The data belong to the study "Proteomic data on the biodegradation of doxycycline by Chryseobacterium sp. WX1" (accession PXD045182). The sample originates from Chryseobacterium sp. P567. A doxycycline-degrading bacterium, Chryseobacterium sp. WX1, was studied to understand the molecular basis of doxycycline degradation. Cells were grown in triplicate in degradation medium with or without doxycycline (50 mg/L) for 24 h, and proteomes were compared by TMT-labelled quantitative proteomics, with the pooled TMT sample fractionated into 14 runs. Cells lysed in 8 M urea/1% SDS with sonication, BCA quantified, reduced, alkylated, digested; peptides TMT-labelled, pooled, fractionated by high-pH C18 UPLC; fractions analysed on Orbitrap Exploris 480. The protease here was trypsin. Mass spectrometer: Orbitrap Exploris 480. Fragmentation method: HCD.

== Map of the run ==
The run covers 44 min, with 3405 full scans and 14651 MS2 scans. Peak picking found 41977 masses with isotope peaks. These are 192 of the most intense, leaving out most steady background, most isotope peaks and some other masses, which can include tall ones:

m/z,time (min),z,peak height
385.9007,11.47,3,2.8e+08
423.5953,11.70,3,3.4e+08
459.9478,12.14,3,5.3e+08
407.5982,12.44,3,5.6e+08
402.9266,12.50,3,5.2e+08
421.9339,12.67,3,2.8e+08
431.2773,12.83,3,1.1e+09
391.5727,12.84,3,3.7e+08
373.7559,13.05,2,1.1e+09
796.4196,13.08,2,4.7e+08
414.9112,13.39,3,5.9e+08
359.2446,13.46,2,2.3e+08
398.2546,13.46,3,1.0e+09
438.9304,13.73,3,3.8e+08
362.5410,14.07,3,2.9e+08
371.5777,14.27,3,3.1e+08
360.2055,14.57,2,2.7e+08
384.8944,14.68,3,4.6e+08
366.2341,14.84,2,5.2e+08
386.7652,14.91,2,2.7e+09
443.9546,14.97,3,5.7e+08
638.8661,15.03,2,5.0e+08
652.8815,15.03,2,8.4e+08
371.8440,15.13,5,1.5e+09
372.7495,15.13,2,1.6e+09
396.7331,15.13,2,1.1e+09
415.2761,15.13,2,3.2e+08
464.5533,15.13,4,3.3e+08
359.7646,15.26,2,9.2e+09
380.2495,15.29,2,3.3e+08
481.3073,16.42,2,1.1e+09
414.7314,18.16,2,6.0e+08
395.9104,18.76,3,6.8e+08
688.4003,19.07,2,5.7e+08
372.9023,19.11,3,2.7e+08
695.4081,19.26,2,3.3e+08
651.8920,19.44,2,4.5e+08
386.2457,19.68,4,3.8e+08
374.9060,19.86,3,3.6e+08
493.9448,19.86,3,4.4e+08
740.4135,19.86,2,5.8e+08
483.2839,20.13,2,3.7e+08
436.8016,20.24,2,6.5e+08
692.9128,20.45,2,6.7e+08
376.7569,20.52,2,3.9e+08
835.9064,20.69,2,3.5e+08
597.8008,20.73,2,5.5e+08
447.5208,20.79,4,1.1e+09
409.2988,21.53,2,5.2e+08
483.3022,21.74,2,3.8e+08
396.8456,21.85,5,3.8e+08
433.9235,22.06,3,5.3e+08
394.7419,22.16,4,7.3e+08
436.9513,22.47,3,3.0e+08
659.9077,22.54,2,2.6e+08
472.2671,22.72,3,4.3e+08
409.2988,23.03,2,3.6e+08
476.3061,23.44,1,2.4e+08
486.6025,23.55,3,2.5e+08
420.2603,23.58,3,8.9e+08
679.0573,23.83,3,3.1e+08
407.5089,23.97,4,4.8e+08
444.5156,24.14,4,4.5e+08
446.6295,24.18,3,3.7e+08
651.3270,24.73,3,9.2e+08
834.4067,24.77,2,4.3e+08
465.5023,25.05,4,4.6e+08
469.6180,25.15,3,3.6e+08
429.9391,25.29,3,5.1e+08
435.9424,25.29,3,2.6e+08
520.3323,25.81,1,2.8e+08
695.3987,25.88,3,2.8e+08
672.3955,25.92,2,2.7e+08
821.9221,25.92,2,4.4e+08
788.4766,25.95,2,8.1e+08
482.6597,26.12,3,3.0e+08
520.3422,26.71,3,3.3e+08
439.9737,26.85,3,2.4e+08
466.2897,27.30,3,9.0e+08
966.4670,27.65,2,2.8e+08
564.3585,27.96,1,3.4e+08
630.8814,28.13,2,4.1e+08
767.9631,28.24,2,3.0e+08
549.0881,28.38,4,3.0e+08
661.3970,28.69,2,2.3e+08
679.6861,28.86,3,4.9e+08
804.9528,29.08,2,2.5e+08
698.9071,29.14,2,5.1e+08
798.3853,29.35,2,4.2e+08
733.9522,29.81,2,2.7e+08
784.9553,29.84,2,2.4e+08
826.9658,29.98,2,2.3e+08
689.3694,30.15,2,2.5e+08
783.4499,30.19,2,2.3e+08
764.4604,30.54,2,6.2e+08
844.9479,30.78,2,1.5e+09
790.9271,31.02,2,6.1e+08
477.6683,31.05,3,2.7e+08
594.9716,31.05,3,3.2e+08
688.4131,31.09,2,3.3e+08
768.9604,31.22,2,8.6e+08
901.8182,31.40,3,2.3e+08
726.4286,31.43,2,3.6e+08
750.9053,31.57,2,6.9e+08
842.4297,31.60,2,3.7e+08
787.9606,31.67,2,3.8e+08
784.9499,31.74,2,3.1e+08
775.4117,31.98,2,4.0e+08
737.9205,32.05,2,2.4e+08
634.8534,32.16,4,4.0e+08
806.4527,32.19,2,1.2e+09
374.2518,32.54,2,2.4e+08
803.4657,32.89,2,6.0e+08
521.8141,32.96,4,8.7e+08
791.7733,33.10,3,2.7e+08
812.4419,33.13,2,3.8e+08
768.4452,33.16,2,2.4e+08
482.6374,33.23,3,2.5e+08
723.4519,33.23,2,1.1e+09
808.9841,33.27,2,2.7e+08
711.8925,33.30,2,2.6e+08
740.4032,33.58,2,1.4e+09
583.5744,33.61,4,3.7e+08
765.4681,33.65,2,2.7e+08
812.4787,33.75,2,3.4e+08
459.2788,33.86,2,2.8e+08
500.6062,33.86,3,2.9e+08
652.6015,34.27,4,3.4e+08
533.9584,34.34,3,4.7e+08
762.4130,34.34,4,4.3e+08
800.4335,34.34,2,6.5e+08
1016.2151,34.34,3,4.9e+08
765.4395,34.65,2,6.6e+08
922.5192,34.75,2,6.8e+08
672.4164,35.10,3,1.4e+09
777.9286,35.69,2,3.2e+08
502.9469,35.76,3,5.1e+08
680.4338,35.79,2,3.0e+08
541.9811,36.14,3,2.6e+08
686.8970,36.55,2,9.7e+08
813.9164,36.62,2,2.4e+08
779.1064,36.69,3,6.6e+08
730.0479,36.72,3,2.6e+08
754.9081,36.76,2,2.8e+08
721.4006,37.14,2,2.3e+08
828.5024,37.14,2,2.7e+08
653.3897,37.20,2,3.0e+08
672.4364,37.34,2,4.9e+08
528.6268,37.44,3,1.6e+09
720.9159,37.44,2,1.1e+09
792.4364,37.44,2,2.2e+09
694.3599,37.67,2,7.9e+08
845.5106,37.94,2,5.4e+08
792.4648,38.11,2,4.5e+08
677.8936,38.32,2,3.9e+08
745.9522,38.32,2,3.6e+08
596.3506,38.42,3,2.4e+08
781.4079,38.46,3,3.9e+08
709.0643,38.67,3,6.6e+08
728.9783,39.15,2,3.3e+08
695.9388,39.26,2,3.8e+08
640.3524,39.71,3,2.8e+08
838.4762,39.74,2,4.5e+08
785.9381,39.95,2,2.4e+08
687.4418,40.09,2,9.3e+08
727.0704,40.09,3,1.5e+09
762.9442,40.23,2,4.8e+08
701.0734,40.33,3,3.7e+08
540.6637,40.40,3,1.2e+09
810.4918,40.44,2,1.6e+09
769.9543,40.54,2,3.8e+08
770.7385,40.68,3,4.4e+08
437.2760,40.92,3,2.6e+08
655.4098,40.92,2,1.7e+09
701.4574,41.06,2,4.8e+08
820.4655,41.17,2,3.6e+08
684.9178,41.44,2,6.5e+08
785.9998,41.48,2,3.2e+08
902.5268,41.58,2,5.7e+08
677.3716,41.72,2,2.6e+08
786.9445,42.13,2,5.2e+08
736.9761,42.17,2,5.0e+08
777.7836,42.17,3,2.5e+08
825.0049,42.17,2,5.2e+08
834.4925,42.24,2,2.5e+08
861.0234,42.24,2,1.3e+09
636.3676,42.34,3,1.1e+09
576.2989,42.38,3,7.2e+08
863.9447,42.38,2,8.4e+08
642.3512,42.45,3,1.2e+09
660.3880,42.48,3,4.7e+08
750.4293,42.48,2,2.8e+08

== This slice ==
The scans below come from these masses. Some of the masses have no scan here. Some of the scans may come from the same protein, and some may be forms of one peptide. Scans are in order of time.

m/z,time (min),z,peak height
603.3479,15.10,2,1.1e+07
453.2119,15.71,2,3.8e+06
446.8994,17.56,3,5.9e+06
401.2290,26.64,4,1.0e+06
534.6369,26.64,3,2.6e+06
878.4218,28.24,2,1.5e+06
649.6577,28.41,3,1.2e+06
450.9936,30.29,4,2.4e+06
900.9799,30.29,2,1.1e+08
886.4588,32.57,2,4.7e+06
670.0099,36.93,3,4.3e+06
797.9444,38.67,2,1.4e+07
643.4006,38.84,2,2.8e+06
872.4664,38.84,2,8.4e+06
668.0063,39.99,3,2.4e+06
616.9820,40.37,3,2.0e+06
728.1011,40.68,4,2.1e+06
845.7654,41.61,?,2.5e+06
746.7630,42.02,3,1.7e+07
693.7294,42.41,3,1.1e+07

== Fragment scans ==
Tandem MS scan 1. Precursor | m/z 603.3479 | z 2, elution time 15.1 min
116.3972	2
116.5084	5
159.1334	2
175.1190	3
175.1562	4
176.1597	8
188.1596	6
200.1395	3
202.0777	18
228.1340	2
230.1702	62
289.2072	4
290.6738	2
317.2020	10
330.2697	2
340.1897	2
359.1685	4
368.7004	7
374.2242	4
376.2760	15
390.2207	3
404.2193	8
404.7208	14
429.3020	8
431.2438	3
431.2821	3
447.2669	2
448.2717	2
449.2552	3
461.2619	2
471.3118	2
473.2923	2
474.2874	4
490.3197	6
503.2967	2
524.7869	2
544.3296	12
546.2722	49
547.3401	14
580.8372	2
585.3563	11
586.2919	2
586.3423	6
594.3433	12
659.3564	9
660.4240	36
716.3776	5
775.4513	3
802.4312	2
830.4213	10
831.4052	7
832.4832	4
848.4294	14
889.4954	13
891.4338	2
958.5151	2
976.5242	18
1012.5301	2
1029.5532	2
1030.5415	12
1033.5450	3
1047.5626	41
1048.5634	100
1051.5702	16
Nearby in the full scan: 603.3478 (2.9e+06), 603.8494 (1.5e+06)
Assignments: cleaved tag = 230.17 | a1+ = 289.21 | b1+ = 317.20 | b2+ = 374.22 | y1+ = 376.28 | b3+ = 431.24 | y2-NH3+ = 473.29 | y2+ = 490.32 | b4+ = 546.27 | y3+ = 547.34 | precursor-H2O++ = 594.34 | b5+ = 659.36 | y4+ = 660.42 | b6+ = 716.38 | y5+ = 775.45 | a7+ = 802.43 | b7+ = 830.42 | y7+ = 889.50
Interpretation: (tmt)-SGGDLGNK(tmt)
Conf.: very high
Source protein: 6,7-dimethyl-8-ribityllumazine synthase (ribH, A0A1Z3W6J3, Chryseobacterium indologenes)

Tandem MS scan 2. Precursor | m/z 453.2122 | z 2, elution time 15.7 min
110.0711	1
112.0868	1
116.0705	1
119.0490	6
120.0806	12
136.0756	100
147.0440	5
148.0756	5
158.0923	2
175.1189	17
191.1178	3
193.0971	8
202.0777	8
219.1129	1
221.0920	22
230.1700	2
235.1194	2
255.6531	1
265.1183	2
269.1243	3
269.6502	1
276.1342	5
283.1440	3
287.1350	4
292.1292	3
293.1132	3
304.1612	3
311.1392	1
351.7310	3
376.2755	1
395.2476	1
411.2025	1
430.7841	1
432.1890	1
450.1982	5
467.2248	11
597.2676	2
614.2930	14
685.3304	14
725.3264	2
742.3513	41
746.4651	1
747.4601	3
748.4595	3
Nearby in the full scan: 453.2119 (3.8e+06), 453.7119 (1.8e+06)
Assignments: imm. R-NH3 = 112.09 | imm. F = 120.08 | imm. Y = 136.08 | y1-NH3+ = 158.09 | y1+ = 175.12 | internal AF-CO = 191.12 | a2+ = 193.10 | internal AF = 219.11 | b2+ = 221.09 | internal YE-CO = 265.12 | internal GAF = 276.13 | internal FY-CO = 283.14 | y2-NH3+ = 287.14 | b3+ = 292.13 | internal YE = 293.11 | y2+ = 304.16 | internal FY = 311.14 | y3-NH3+ = 450.20 | y3+ = 467.22 | y4-NH3+ = 597.27 | y4+ = 614.29 | y5+ = 685.33 | y6-NH3+ = 725.33 | y6+ = 742.35
Interpretation: YGAFYER
Conf.: very high
Source protein: Outer membrane protein transport protein (OMPP1/FadL/TodX) (EU348_03500, A0A411DIS5, Chryseobacterium indologenes)

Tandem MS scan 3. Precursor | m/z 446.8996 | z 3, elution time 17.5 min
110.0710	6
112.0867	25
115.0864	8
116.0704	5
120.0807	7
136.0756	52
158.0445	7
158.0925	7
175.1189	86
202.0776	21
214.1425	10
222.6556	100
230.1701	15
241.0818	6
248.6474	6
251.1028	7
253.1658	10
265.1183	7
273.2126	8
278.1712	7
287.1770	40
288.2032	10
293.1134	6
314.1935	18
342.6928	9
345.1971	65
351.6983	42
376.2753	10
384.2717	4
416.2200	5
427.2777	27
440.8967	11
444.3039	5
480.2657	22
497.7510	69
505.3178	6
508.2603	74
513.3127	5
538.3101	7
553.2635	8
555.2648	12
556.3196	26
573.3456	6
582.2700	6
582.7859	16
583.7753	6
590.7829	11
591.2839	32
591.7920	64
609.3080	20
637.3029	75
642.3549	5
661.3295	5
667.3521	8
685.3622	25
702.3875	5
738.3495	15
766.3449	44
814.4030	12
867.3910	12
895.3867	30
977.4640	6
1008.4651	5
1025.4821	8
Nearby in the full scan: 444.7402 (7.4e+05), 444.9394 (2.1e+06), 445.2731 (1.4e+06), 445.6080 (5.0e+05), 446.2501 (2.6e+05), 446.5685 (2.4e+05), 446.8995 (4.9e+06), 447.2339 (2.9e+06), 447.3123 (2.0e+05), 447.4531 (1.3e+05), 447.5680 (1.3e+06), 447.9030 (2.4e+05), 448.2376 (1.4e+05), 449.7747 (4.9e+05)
Assignments: imm. R-NH3 = 112.09 | imm. Y = 136.08 | y1-NH3+ = 158.09 | y1+ = 175.12 | y3-NH3++ = 214.14 | y3++ = 222.66 | cleaved tag = 230.17 | internal YE-CO = 265.12 | y4-H2O++ = 278.17 | y4++ = 287.18 | internal YE = 293.11 | y2-NH3+ = 314.19 | y5-H2O++ = 342.69 | b1+ = 345.20 | y5++ = 351.70 | y6++ = 416.22 | y3-NH3+ = 427.28 | precursor-H2O+++ = 440.90 | y3+ = 444.30 | a2+ = 480.27 | y7++ = 497.75 | b2+ = 508.26 | y4-NH3+ = 556.32 | y4+ = 573.35 | b7++ = 582.79 | a3+ = 609.31 | b3+ = 637.30 | y5-NH3+ = 685.36 | y5+ = 702.39 | a4+ = 738.35 | b4+ = 766.34 | y6-NH3+ = 814.40 | a5+ = 867.39 | b5+ = 895.39 | y7-NH3+ = 977.46 | b6+ = 1008.47
Interpretation: (tmt)-DYEEELRR
Conf.: very high
Source protein: Endoribonuclease YbeY (ybeY, A0A411DS27, Chryseobacterium indologenes)

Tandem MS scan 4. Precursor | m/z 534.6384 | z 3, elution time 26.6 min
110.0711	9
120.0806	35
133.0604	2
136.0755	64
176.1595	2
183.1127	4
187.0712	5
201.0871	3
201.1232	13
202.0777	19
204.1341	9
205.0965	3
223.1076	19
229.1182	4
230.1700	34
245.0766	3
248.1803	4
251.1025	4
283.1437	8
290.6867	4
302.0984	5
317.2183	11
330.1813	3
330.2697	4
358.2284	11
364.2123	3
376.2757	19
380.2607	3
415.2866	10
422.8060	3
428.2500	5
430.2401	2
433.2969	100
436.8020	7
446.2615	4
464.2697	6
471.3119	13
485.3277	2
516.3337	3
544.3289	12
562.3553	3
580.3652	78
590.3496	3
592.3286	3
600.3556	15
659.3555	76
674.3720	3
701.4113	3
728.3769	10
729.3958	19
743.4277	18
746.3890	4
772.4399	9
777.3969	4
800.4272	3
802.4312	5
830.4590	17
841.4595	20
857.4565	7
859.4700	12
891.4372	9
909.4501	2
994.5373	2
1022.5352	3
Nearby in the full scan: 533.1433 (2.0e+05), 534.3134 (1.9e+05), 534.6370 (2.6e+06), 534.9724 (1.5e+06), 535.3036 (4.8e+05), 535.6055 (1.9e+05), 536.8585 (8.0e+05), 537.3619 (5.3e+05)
Assignments: imm. F = 120.08 | imm. Y = 136.08 | internal IS-H2O = 183.11 | internal GE = 187.07 | internal IS = 201.12 | internal FG = 205.10 | internal SY-CO = 223.11 | internal DI = 229.12 | cleaved tag = 230.17 | internal ED = 245.08 | internal SY = 251.10 | y3++ = 290.69 | internal GED = 302.10 | b4++ = 330.18 | a1+ = 330.27 | y1+ = 376.28 | b2+ = 415.29 | b6++ = 430.24 | y2+ = 433.30 | a3+ = 516.33 | b3+ = 544.33 | y3-H2O+ = 562.36 | y3+ = 580.37 | b4+ = 659.36 | y4+ = 743.43 | b5+ = 772.44 | y5+ = 830.46 | b6-H2O+ = 841.46 | b6+ = 859.47 | a7+ = 994.54 | b7+ = 1022.54
Interpretation: K(tmt)GEDISYFGK(tmt)
Conf.: high
Source protein: Outer membrane protein transport protein (OMPP1/FadL/TodX) (EU348_03500, A0A411DIS5, Chryseobacterium indologenes)

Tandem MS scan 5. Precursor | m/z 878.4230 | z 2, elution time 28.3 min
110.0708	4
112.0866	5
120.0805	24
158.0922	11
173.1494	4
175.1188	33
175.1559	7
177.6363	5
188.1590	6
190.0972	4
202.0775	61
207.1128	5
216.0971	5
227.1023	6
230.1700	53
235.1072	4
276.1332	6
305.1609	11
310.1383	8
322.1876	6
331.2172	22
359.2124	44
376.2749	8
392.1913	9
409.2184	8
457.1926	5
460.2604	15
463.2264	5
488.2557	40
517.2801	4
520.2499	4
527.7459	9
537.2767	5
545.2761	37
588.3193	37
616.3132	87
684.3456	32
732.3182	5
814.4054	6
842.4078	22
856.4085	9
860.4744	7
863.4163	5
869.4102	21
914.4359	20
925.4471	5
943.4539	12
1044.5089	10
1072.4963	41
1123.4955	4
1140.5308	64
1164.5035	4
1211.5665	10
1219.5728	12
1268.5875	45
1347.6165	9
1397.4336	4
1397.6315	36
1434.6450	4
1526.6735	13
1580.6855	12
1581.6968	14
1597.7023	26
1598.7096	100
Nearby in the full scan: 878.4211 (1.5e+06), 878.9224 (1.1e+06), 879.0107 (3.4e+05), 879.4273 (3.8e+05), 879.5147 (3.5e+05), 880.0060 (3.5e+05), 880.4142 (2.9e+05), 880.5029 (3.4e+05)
Assignments: imm. R-NH3 = 112.09 | imm. F = 120.08 | y1-NH3+ = 158.09 | y1+ = 175.12 | internal SF-CO = 207.11 | internal QS = 216.10 | internal PE = 227.10 | cleaved tag = 230.17 | internal SF = 235.11 | internal FQ = 276.13 | y2-NH3+ = 305.16 | y2+ = 322.19 | a1+ = 331.22 | b1+ = 359.21 | y3-NH3+ = 392.19 | y3+ = 409.22 | internal PETE = 457.19 | a2+ = 460.26 | b2+ = 488.26 | a3+ = 517.28 | y4-NH3+ = 520.25 | y4+ = 537.28 | b3+ = 545.28 | a4+ = 588.32 | b4+ = 616.31 | y5+ = 684.35 | internal PETEFQ = 732.32 | b6+ = 842.41 | precursor-H2O++ = 869.41 | y7+ = 914.44 | b7-H2O+ = 925.45 | b7+ = 943.45 | a8+ = 1044.51 | b8+ = 1072.50 | y9-NH3+ = 1123.50 | y9+ = 1140.53 | y10+ = 1211.57 | b9+ = 1219.57 | y11+ = 1268.59 | b10+ = 1347.62 | y12+ = 1397.63 | b11+ = 1434.65
Interpretation: (tmt)-EQ(deam)GAPETEFQSFR
Conf.: very high
Source protein: DUF2723 domain-containing protein (EU348_11280, A0A411DN68, Chryseobacterium indologenes)

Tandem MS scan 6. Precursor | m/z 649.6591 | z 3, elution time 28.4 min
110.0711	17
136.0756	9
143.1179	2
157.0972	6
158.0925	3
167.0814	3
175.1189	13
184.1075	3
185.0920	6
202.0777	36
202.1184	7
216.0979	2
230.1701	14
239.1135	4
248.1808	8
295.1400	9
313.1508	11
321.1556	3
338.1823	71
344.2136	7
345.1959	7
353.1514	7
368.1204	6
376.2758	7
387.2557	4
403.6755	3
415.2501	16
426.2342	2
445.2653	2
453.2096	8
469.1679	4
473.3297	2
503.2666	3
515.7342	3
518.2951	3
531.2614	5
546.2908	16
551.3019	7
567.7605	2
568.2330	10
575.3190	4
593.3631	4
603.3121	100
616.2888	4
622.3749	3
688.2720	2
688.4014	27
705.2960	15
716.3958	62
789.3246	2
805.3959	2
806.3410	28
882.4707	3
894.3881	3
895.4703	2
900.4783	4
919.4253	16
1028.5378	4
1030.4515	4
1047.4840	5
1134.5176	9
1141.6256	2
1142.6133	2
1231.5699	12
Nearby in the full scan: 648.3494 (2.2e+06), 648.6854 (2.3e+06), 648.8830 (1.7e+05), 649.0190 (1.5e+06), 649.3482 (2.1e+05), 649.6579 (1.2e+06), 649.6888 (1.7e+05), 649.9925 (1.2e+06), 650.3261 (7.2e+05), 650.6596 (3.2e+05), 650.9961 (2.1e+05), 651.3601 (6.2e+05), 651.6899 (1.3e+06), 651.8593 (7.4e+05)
Assignments: imm. H = 110.07 | imm. Y = 136.08 | internal PS-CO = 157.10 | y1-NH3+ = 158.09 | internal PS-H2O = 167.08 | y1+ = 175.12 | internal PS = 185.09 | internal SQ = 216.10 | cleaved tag = 230.17 | internal TH = 239.11 | internal PSQ-H2O = 295.14 | internal PSQ = 313.15 | y2-NH3+ = 321.16 | y2+ = 338.18 | b1+ = 344.21 | y5++ = 353.15 | internal HDD = 368.12 | a2+ = 387.26 | y6++ = 403.68 | b2+ = 415.25 | internal IPSQ = 426.23 | y3+ = 453.21 | internal THDD = 469.17 | y8-NH3++ = 515.73 | a3+ = 518.30 | b3+ = 546.29 | y9++ = 567.76 | y4+ = 568.23 | a4+ = 575.32 | b4+ = 603.31 | y10++ = 616.29 | y5-NH3+ = 688.27 | a5+ = 688.40 | y5+ = 705.30 | b5+ = 716.40 | b13++ = 805.40 | y6+ = 806.34 | b7-H2O+ = 882.47 | b7+ = 900.48 | y7+ = 919.43 | b8+ = 1028.54 | y8-NH3+ = 1030.45 | y8+ = 1047.48 | y9+ = 1134.52 | b9+ = 1141.63 | y10+ = 1231.57
Interpretation: (tmt)-NAMGIPSQLTHDDYR
Conf.: very high
Source protein: DUF2723 domain-containing protein (EU348_11280, A0A411DN68, Chryseobacterium indologenes)

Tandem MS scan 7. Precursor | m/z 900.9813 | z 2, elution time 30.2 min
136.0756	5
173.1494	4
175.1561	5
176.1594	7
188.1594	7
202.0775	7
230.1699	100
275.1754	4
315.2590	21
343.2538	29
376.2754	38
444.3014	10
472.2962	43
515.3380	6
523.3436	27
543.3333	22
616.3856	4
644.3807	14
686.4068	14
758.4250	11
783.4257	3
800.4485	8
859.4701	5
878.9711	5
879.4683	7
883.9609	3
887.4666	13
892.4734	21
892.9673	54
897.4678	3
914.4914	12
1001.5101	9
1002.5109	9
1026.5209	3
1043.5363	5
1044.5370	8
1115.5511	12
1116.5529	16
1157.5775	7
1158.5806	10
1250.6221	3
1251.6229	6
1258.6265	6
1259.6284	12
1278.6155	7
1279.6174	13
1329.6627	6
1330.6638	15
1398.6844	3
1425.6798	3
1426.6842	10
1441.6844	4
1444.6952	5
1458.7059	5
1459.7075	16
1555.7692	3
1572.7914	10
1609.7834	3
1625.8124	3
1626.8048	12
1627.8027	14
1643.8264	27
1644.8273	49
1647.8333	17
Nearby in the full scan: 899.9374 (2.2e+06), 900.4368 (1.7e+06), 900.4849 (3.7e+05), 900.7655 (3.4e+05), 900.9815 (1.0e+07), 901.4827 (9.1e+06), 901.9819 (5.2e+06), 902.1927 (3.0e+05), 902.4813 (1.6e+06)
Assignments: imm. Y = 136.08 | cleaved tag = 230.17 | a1+ = 315.26 | b1+ = 343.25 | y1+ = 376.28 | a2+ = 444.30 | b2+ = 472.30 | a3+ = 515.34 | y2+ = 523.34 | b3+ = 543.33 | a4+ = 616.39 | b4+ = 644.38 | y3+ = 686.41 | b5+ = 758.43 | y4-NH3+ = 783.43 | y4+ = 800.45 | a6+ = 859.47 | b6+ = 887.47 | precursor-NH3++ = 892.47 | y5-NH3+ = 897.47 | y5+ = 914.49 | b7+ = 1001.51 | b7+ M+1 = 1002.51 | y6+ = 1043.54 | b8+ = 1115.55 | b8+ M+1 = 1116.55 | y7+ = 1157.58 | a9+ = 1250.62 | y8+ = 1258.63 | b9+ = 1278.62 | y9+ = 1329.66 | b10+ = 1425.68 | y10-NH3+ = 1441.68 | y10+ = 1458.71
Interpretation: (tmt)-LEATNENNYFK(tmt)
Conf.: very high
Source protein: Outer membrane protein transport protein (OMPP1/FadL/TodX) (EU348_03500, A0A411DIS5, Chryseobacterium indologenes)

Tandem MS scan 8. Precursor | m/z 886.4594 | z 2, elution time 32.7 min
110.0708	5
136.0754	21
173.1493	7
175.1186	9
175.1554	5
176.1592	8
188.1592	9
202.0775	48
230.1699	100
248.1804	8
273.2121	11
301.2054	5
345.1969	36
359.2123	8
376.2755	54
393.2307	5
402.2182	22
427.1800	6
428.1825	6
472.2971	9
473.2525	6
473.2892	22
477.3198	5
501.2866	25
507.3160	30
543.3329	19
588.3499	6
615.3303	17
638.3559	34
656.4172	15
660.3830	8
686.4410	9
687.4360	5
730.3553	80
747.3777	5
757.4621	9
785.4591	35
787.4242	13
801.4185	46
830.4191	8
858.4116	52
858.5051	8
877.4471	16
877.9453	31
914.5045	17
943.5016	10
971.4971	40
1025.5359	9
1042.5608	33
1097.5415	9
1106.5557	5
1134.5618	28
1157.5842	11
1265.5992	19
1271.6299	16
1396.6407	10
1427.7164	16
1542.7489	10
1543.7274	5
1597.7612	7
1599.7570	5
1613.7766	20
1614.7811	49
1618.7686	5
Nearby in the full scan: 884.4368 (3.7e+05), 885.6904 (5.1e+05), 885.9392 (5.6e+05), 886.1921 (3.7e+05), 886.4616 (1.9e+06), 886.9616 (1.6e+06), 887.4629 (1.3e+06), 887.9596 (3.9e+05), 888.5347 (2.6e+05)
Assignments: imm. Y = 136.08 | cleaved tag = 230.17 | b1+ = 345.20 | y1+ = 376.28 | b2+ = 402.22 | a3+ = 473.29 | b3+ = 501.29 | y2+ = 507.32 | b4+ = 615.33 | y3+ = 638.36 | b5+ = 730.36 | y4+ = 801.42 | a6+ = 830.42 | b6+ = 858.41 | precursor-H2O++ = 877.45 | precursor-NH3++ = 877.95 | y5+ = 914.50 | a7+ = 943.50 | b7+ = 971.50 | y6-NH3+ = 1025.54 | y6+ = 1042.56 | b8+ = 1134.56 | y7+ = 1157.58 | b9+ = 1265.60 | y8+ = 1271.63 | b10+ = 1396.64 | y10+ = 1427.72
Interpretation: (tmt)-DGVNDQIYMMK(tmt)
Conf.: very high
Source protein: DUF2723 domain-containing protein (EU348_11280, A0A411DN68, Chryseobacterium indologenes)

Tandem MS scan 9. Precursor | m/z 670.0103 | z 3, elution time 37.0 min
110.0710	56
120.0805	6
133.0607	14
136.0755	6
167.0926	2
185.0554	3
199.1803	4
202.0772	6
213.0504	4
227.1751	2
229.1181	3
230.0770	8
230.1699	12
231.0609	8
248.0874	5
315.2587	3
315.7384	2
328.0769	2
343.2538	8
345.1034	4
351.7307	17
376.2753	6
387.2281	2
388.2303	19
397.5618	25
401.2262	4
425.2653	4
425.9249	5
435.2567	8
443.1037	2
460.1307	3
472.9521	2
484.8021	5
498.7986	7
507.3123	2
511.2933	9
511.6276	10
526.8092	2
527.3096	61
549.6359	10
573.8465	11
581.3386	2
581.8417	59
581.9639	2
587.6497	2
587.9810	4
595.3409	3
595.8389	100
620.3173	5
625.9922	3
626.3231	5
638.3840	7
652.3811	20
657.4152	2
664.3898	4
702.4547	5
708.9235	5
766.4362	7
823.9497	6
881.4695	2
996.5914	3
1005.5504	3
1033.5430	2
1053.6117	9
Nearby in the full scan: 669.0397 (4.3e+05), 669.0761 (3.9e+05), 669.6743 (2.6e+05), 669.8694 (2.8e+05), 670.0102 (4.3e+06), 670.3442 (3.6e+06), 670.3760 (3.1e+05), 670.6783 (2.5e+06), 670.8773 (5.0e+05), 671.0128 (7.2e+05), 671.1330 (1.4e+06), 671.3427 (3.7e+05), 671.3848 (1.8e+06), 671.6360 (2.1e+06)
Assignments: imm. H = 110.07 | imm. F = 120.08 | y1+ = 133.06 | internal LL-CO = 199.18 | internal LL = 227.18 | internal LD = 229.12 | y2-H2O+ = 230.08 | cleaved tag = 230.17 | y2-NH3+ = 231.06 | y2+ = 248.09 | y3-NH3+ = 345.10 | b2++ = 351.73 | b3++ = 425.27 | y4-NH3+ = 460.13 | b4++ = 498.80 | b5++ = 527.31 | b6++ = 595.84 | b7++ = 652.38 | b2+ = 702.45 | b8++ = 708.92 | b9++ = 766.44 | b10++ = 823.95 | b4+ = 996.59 | b5+ = 1053.61
Interpretation: (tmt)-K(tmt)DFFGHLLDDNDN
Conf.: very high
Source protein: GTP cyclohydrolase-2 (ribA, A0A411DSF4, Chryseobacterium indologenes)

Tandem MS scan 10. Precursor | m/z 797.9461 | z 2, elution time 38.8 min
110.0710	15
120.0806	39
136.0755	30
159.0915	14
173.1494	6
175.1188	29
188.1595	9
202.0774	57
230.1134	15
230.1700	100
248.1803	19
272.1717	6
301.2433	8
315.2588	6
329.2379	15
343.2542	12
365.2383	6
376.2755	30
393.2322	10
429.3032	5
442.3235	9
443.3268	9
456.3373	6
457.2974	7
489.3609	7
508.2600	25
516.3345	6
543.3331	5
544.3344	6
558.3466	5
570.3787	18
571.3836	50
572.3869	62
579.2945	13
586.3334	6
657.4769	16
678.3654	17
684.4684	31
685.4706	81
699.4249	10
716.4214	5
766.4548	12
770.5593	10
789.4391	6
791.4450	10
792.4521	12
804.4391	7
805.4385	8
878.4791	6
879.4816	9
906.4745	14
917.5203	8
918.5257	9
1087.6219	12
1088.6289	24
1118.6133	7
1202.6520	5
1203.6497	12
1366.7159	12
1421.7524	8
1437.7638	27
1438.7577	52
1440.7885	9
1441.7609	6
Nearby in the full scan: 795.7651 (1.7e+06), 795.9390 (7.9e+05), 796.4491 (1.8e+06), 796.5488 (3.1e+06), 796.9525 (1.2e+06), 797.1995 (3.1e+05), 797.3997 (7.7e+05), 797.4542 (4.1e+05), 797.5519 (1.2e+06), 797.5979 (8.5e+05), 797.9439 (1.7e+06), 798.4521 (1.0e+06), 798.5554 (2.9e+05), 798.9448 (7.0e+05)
Assignments: imm. Y = 136.08 | y1+ = 175.12 | cleaved tag = 230.17 | a1+ = 365.24 | b1+ = 393.23 | b2+ = 508.26 | b3+ = 579.29 | b4+ = 678.37 | precursor-NH3++ = 789.44 | b5+ = 791.45 | y7+ = 804.44 | b6+ = 878.48 | y8+ = 917.52 | y8+ M+1 = 918.53 | y10+ = 1087.62 | y11+ = 1202.65
Interpretation: (tmt)-YDAVISIGC(cam)VIR
Conf.: very high
Source protein: 6,7-dimethyl-8-ribityllumazine synthase (ribH, A0A1Z3W6J3, Chryseobacterium indologenes)

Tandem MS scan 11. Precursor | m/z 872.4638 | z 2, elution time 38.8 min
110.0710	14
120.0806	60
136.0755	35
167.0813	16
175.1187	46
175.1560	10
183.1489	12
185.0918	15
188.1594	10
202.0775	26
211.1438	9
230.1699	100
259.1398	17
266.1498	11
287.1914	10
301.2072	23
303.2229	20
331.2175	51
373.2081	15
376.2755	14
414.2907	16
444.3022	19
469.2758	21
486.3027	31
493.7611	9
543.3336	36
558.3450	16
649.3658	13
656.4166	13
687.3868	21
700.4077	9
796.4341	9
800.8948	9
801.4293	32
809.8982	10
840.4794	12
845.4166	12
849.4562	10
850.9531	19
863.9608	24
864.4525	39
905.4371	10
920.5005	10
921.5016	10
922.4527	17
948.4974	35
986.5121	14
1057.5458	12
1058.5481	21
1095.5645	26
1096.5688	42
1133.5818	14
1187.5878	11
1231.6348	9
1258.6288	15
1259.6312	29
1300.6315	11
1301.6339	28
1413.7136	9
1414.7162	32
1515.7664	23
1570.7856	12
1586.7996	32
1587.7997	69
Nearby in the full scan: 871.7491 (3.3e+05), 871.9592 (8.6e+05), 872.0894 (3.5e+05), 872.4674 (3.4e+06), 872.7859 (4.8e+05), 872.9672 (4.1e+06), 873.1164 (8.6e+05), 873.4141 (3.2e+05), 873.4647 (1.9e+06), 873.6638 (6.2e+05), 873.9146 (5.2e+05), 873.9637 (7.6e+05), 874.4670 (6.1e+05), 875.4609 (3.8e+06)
Assignments: imm. F = 120.08 | imm. Y = 136.08 | y1+ = 175.12 | cleaved tag = 230.17 | y2-NH3+ = 259.14 | a1+ = 303.22 | b1+ = 331.22 | b2+ = 444.30 | y4-NH3+ = 469.28 | y4+ = 486.30 | b3+ = 558.35 | y5+ = 649.37 | b4+ = 687.39 | y6+ = 796.43 | b5+ = 801.43 | precursor-NH3++ = 863.96 | a6+ = 920.50 | a6+ M+1 = 921.50 | b6+ = 948.50 | y8+ = 1057.55 | b7+ = 1095.56 | b8+ = 1258.63 | y10+ = 1300.63 | y11+ = 1413.71
Interpretation: (tmt)-TLNENFFYPITR
Conf.: very high
Source protein: Patatin (EU348_21350, A0A411DT57, Chryseobacterium indologenes)

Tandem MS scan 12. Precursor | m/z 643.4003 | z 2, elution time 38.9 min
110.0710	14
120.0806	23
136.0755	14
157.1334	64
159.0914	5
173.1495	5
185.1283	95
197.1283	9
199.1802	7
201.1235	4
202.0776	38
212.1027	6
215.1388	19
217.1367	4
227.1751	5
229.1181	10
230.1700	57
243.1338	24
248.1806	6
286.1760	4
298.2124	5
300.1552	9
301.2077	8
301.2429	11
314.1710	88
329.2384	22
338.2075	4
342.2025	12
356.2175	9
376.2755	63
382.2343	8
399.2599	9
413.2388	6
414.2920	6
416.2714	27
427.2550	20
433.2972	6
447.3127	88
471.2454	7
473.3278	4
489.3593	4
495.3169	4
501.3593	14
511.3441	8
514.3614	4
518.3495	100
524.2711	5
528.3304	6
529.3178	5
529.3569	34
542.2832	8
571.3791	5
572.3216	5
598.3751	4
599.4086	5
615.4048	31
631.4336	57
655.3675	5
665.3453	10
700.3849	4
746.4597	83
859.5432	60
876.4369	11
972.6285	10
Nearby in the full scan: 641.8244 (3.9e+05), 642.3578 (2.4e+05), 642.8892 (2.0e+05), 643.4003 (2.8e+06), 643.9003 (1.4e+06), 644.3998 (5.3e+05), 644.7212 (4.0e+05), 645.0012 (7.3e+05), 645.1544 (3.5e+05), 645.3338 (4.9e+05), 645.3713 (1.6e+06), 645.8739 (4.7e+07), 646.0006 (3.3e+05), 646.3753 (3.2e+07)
Assignments: a2+ = 157.13 | b2+ = 185.13 | internal IL-CO = 199.18 | internal LD-CO = 201.12 | internal LE-CO = 215.14 | internal IL = 227.18 | internal LD = 229.12 | cleaved tag = 230.17 | internal LE = 243.13 | a3+ = 286.18 | internal DLA = 300.16 | b3+ = 314.17 | internal LEI-H2O = 338.21 | internal ILD = 342.20 | internal LEI = 356.22 | y1+ = 376.28 | a4+ = 399.26 | internal LDLA = 413.24 | b4+ = 427.26 | y2+ = 447.31 | internal EILD = 471.25 | y3+ = 518.35 | y4+ = 631.43 | b6+ = 655.37 | y5+ = 746.46 | y6+ = 859.54 | y7+ = 972.63
Interpretation: ALEILDLAAK(tmt)
Conf.: moderate
Not ruled out: ALELLDLAAK(tmt) [very low]
The I/L forms fit the peaks equally well.
Source protein: DUF2723 domain-containing protein (EU348_11280, A0A411DN68, Chryseobacterium indologenes)

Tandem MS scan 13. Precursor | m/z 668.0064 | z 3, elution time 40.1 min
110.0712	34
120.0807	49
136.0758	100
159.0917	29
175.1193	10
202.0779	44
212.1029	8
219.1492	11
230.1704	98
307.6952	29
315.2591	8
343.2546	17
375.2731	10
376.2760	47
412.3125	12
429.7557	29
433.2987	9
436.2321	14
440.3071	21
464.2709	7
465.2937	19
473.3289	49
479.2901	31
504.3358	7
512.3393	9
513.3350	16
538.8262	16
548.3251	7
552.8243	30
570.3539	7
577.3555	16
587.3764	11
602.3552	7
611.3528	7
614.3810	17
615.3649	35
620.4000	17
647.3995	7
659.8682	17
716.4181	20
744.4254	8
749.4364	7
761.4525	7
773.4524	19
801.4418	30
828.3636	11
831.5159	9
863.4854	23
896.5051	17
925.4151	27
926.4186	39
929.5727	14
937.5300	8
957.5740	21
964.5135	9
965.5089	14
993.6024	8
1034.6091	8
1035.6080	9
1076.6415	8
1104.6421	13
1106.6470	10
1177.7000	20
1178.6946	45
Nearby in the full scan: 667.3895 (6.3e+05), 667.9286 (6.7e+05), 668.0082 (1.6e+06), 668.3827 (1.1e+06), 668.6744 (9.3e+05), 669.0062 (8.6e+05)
Assignments: imm. F = 120.08 | imm. Y = 136.08 | imm. W = 159.09 | y1+ = 175.12 | cleaved tag = 230.17 | a1+ = 315.26 | b1+ = 343.25 | y3+ = 436.23 | a3+ = 473.33 | b5+ = 615.36 | a6+ = 773.45 | b6+ = 801.44 | y6+ = 828.36 | y7+ = 925.42 | b7+ = 964.51
Interpretation: (tmt)-ISAGGWYLPNYN(deam)NFR
Conf.: low
Not ruled out: (tmt)-ISAGGWYLPN(deam)YNNFR [very low]
The site of the modification is ambiguous.
Source protein: Outer membrane protein transport protein (OMPP1/FadL/TodX) (EU348_03500, A0A411DIS5, Chryseobacterium indologenes), if the peptide is right

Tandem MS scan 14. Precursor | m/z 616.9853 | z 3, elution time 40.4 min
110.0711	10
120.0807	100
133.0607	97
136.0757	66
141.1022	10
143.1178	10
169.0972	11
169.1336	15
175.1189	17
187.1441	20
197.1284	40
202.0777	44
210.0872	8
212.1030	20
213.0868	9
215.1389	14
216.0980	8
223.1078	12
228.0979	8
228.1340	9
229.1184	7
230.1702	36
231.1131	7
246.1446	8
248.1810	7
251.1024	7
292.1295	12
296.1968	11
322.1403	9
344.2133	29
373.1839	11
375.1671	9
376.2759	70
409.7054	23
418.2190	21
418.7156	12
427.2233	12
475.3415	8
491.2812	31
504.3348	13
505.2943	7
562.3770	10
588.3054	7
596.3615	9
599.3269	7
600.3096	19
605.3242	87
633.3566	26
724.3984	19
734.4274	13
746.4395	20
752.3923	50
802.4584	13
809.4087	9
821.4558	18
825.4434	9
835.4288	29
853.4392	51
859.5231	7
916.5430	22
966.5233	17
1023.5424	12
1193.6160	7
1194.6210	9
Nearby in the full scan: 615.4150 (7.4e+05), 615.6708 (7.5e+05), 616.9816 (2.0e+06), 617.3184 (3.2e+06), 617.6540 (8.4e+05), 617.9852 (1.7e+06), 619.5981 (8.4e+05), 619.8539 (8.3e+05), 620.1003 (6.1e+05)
Assignments: imm. F = 120.08 | y1+ = 133.06 | imm. Y = 136.08 | internal TL-CO = 187.14 | internal TL-H2O = 197.13 | internal TL = 215.14 | internal SY-CO = 223.11 | y2-H2O+ = 228.13 | y2-NH3+ = 229.12 | cleaved tag = 230.17 | y2+ = 246.14 | internal SY = 251.10 | internal YQ = 292.13 | b1+ = 344.21 | b2+ = 491.28 | b3+ = 605.32 | a4+ = 724.40 | b4+ = 752.39 | a5+ = 825.44 | b5-H2O+ = 835.43 | b5+ = 853.44 | b6+ = 966.52 | b7+ = 1023.54 | b9-H2O+ = 1193.62 | b9-H2O+ M+1 = 1194.62
Interpretation: (tmt)-NFNFTLGTSYQTLN
Conf.: very high
Source protein: Outer membrane protein transport protein (OMPP1/FadL/TodX) (EU348_03500, A0A411DIS5, Chryseobacterium indologenes)

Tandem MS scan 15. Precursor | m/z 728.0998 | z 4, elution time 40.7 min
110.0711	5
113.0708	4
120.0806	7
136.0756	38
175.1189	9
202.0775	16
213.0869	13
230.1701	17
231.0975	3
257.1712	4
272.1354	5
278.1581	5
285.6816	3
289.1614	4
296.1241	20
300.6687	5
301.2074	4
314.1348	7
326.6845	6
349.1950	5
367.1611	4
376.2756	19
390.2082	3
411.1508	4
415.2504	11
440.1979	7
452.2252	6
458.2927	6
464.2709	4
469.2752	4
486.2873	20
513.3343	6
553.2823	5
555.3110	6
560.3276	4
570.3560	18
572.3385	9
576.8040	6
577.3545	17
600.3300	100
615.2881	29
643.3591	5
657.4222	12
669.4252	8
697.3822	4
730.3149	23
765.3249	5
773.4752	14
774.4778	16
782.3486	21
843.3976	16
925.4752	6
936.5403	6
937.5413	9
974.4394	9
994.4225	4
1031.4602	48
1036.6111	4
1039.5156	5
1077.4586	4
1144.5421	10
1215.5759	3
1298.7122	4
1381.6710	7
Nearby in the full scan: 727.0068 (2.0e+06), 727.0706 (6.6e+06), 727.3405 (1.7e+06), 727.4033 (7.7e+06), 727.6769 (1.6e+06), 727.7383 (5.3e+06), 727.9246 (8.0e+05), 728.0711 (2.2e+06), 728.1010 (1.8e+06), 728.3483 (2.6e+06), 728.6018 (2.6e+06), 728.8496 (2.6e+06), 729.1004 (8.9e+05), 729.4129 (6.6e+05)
Assignments: imm. Y = 136.08 | y1+ = 175.12 | internal DP = 213.09 | cleaved tag = 230.17 | y2-NH3+ = 272.14 | y2+ = 289.16 | internal PDT-H2O = 296.12 | b1+ = 301.21 | internal PDT = 314.13 | b2+ = 415.25 | internal NPPM = 440.20 | y3+ = 452.23 | a3+ = 458.29 | b3+ = 486.29 | internal PPMNL = 553.28 | a4+ = 572.34 | b4+ = 600.33 | y4+ = 615.29 | b5+ = 697.38 | y5+ = 730.31 | y6+ = 843.40 | b7+ = 925.48 | y7+ = 974.44 | y8+ = 1031.46 | b8+ = 1039.52 | y9+ = 1144.54 | y10+ = 1215.58 | b11+ = 1381.67
Interpretation: (tmt)-ANANPPMNLNDPDTAIGMLDYYNR
Conf.: very high
Source protein: DUF2723 domain-containing protein (EU348_11280, A0A411DN68, Chryseobacterium indologenes)
Probably co-isolated: (tmt)-SFIPVYVTENMVGHK(tmt) (3+, m/z 727.07): y1+ = 376.28 | b2+ = 464.27 | y2+ = 513.33 | y3+ = 570.36 | b3+ = 577.35 | y4+ = 669.43 | b5+ = 773.48 | b6+ = 936.54

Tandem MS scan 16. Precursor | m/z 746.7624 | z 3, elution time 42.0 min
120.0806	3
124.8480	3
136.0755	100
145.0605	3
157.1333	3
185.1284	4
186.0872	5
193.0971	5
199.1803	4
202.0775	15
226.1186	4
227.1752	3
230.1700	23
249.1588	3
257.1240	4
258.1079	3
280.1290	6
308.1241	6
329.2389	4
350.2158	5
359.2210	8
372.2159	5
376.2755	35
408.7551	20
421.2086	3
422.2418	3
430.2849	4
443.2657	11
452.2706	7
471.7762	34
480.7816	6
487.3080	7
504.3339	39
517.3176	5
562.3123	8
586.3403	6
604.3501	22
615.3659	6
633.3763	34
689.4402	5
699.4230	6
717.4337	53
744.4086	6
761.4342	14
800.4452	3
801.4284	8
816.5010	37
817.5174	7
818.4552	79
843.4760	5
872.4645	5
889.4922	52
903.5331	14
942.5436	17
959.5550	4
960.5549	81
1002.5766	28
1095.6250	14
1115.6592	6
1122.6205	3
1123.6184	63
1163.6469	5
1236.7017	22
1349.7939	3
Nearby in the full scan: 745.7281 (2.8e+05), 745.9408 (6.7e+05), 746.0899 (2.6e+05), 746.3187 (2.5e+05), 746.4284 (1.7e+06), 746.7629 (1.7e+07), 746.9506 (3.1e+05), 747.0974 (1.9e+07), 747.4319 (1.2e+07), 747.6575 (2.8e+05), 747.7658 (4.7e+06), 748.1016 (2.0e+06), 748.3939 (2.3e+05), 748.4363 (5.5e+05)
Assignments: imm. Y = 136.08 | internal SG = 145.06 | internal IA-CO = 157.13 | internal IA = 185.13 | internal GQ = 186.09 | internal II-CO = 199.18 | internal II = 227.18 | cleaved tag = 230.17 | internal AGQ = 257.12 | internal QE = 258.11 | internal SGY = 308.12 | y4-H2O++ = 372.22 | y1+ = 376.28 | internal SGYI = 421.21 | b2+ = 430.28 | y2-NH3+ = 487.31 | y2+ = 504.33 | b3+ = 517.32 | b4-H2O+ = 586.34 | b4+ = 604.35 | y3-H2O+ = 615.37 | y3+ = 633.38 | a5+ = 689.44 | b5-H2O+ = 699.42 | b5+ = 717.43 | y4-NH3+ = 744.41 | y4+ = 761.43 | y5-H2O+ = 800.45 | y5-NH3+ = 801.43 | b6+ = 816.50 | y5+ = 818.46 | y6-NH3+ = 872.46 | y6+ = 889.49 | b7+ = 903.53 | b8-H2O+ = 942.54 | b8+ = 960.55 | y7+ = 1002.58 | a9+ = 1095.63 | y8+ = 1115.66 | b9+ = 1123.62 | b10+ = 1236.70 | b11+ = 1349.79
Interpretation: (tmt)-SLSSIVSGYIIAGQEQK(tmt)
Conf.: very high
Source protein: DUF2723 domain-containing protein (EU348_11280, A0A411DN68, Chryseobacterium indologenes)

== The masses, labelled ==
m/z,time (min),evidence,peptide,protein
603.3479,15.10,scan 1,(tmt)-SGGDLGNK(tmt),ribH
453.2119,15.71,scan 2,YGAFYER,Outer membrane protein transport protein (OMPP1/FadL/TodX) (A0A411DIS5)
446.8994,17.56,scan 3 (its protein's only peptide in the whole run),(tmt)-DYEEELRR,ybeY (rests on one peptide)
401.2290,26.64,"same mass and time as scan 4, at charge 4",K(tmt)GEDISYFGK(tmt),Outer membrane protein transport protein (OMPP1/FadL/TodX) (A0A411DIS5)
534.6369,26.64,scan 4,K(tmt)GEDISYFGK(tmt),Outer membrane protein transport protein (OMPP1/FadL/TodX) (A0A411DIS5)
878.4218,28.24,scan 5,(tmt)-EQ(deam)GAPETEFQSFR,DUF2723 domain-containing protein (A0A411DN68)
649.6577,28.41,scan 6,(tmt)-NAMGIPSQLTHDDYR,DUF2723 domain-containing protein (A0A411DN68)
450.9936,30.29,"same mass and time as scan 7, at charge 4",(tmt)-LEATNENNYFK(tmt),Outer membrane protein transport protein (OMPP1/FadL/TodX) (A0A411DIS5)
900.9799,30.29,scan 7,(tmt)-LEATNENNYFK(tmt),Outer membrane protein transport protein (OMPP1/FadL/TodX) (A0A411DIS5)
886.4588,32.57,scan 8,(tmt)-DGVNDQIYMMK(tmt),DUF2723 domain-containing protein (A0A411DN68)
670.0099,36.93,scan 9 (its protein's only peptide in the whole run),(tmt)-K(tmt)DFFGHLLDDNDN,ribA (rests on one peptide)
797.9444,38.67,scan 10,(tmt)-YDAVISIGC(cam)VIR,ribH
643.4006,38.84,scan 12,ALEILDLAAK(tmt) (I or L uncertain),DUF2723 domain-containing protein (A0A411DN68)
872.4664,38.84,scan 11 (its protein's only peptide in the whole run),(tmt)-TLNENFFYPITR,Patatin (A0A411DT57) (rests on one peptide)
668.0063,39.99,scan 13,(tmt)-ISAGGWYLPNYN(deam)NFR (uncertain),"Outer membrane protein transport protein (OMPP1/FadL/TodX) (A0A411DIS5), if the peptide is right"
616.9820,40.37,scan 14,(tmt)-NFNFTLGTSYQTLN,Outer membrane protein transport protein (OMPP1/FadL/TodX) (A0A411DIS5)
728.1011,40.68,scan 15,(tmt)-ANANPPMNLNDPDTAIGMLDYYNR,DUF2723 domain-containing protein (A0A411DN68)
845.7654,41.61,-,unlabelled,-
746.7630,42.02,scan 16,(tmt)-SLSSIVSGYIIAGQEQK(tmt),DUF2723 domain-containing protein (A0A411DN68)
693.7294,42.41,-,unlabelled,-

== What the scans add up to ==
- Scans 1 and 10: 2 peptides of 6,7-dimethyl-8-ribityllumazine synthase (ribH, A0A1Z3W6J3, Chryseobacterium indologenes). These scans cover residues 79-90 and 135-142 of its 172 residues.
- Scans 2, 4, 7 and 14: 4 peptides of Outer membrane protein transport protein (OMPP1/FadL/TodX) (EU348_03500, A0A411DIS5, Chryseobacterium indologenes). These scans cover residues 78-88, 215-228, 313-322 and 356-362 of its 437 residues. Scan 13 may belong here too.
- Scans 5, 6, 8, 12, 15 and 16: 6 peptides of DUF2723 domain-containing protein (EU348_11280, A0A411DN68, Chryseobacterium indologenes). These scans cover residues 315-338, 734-759, 772-784, 988-997 and 1009-1025 of its 1161 residues.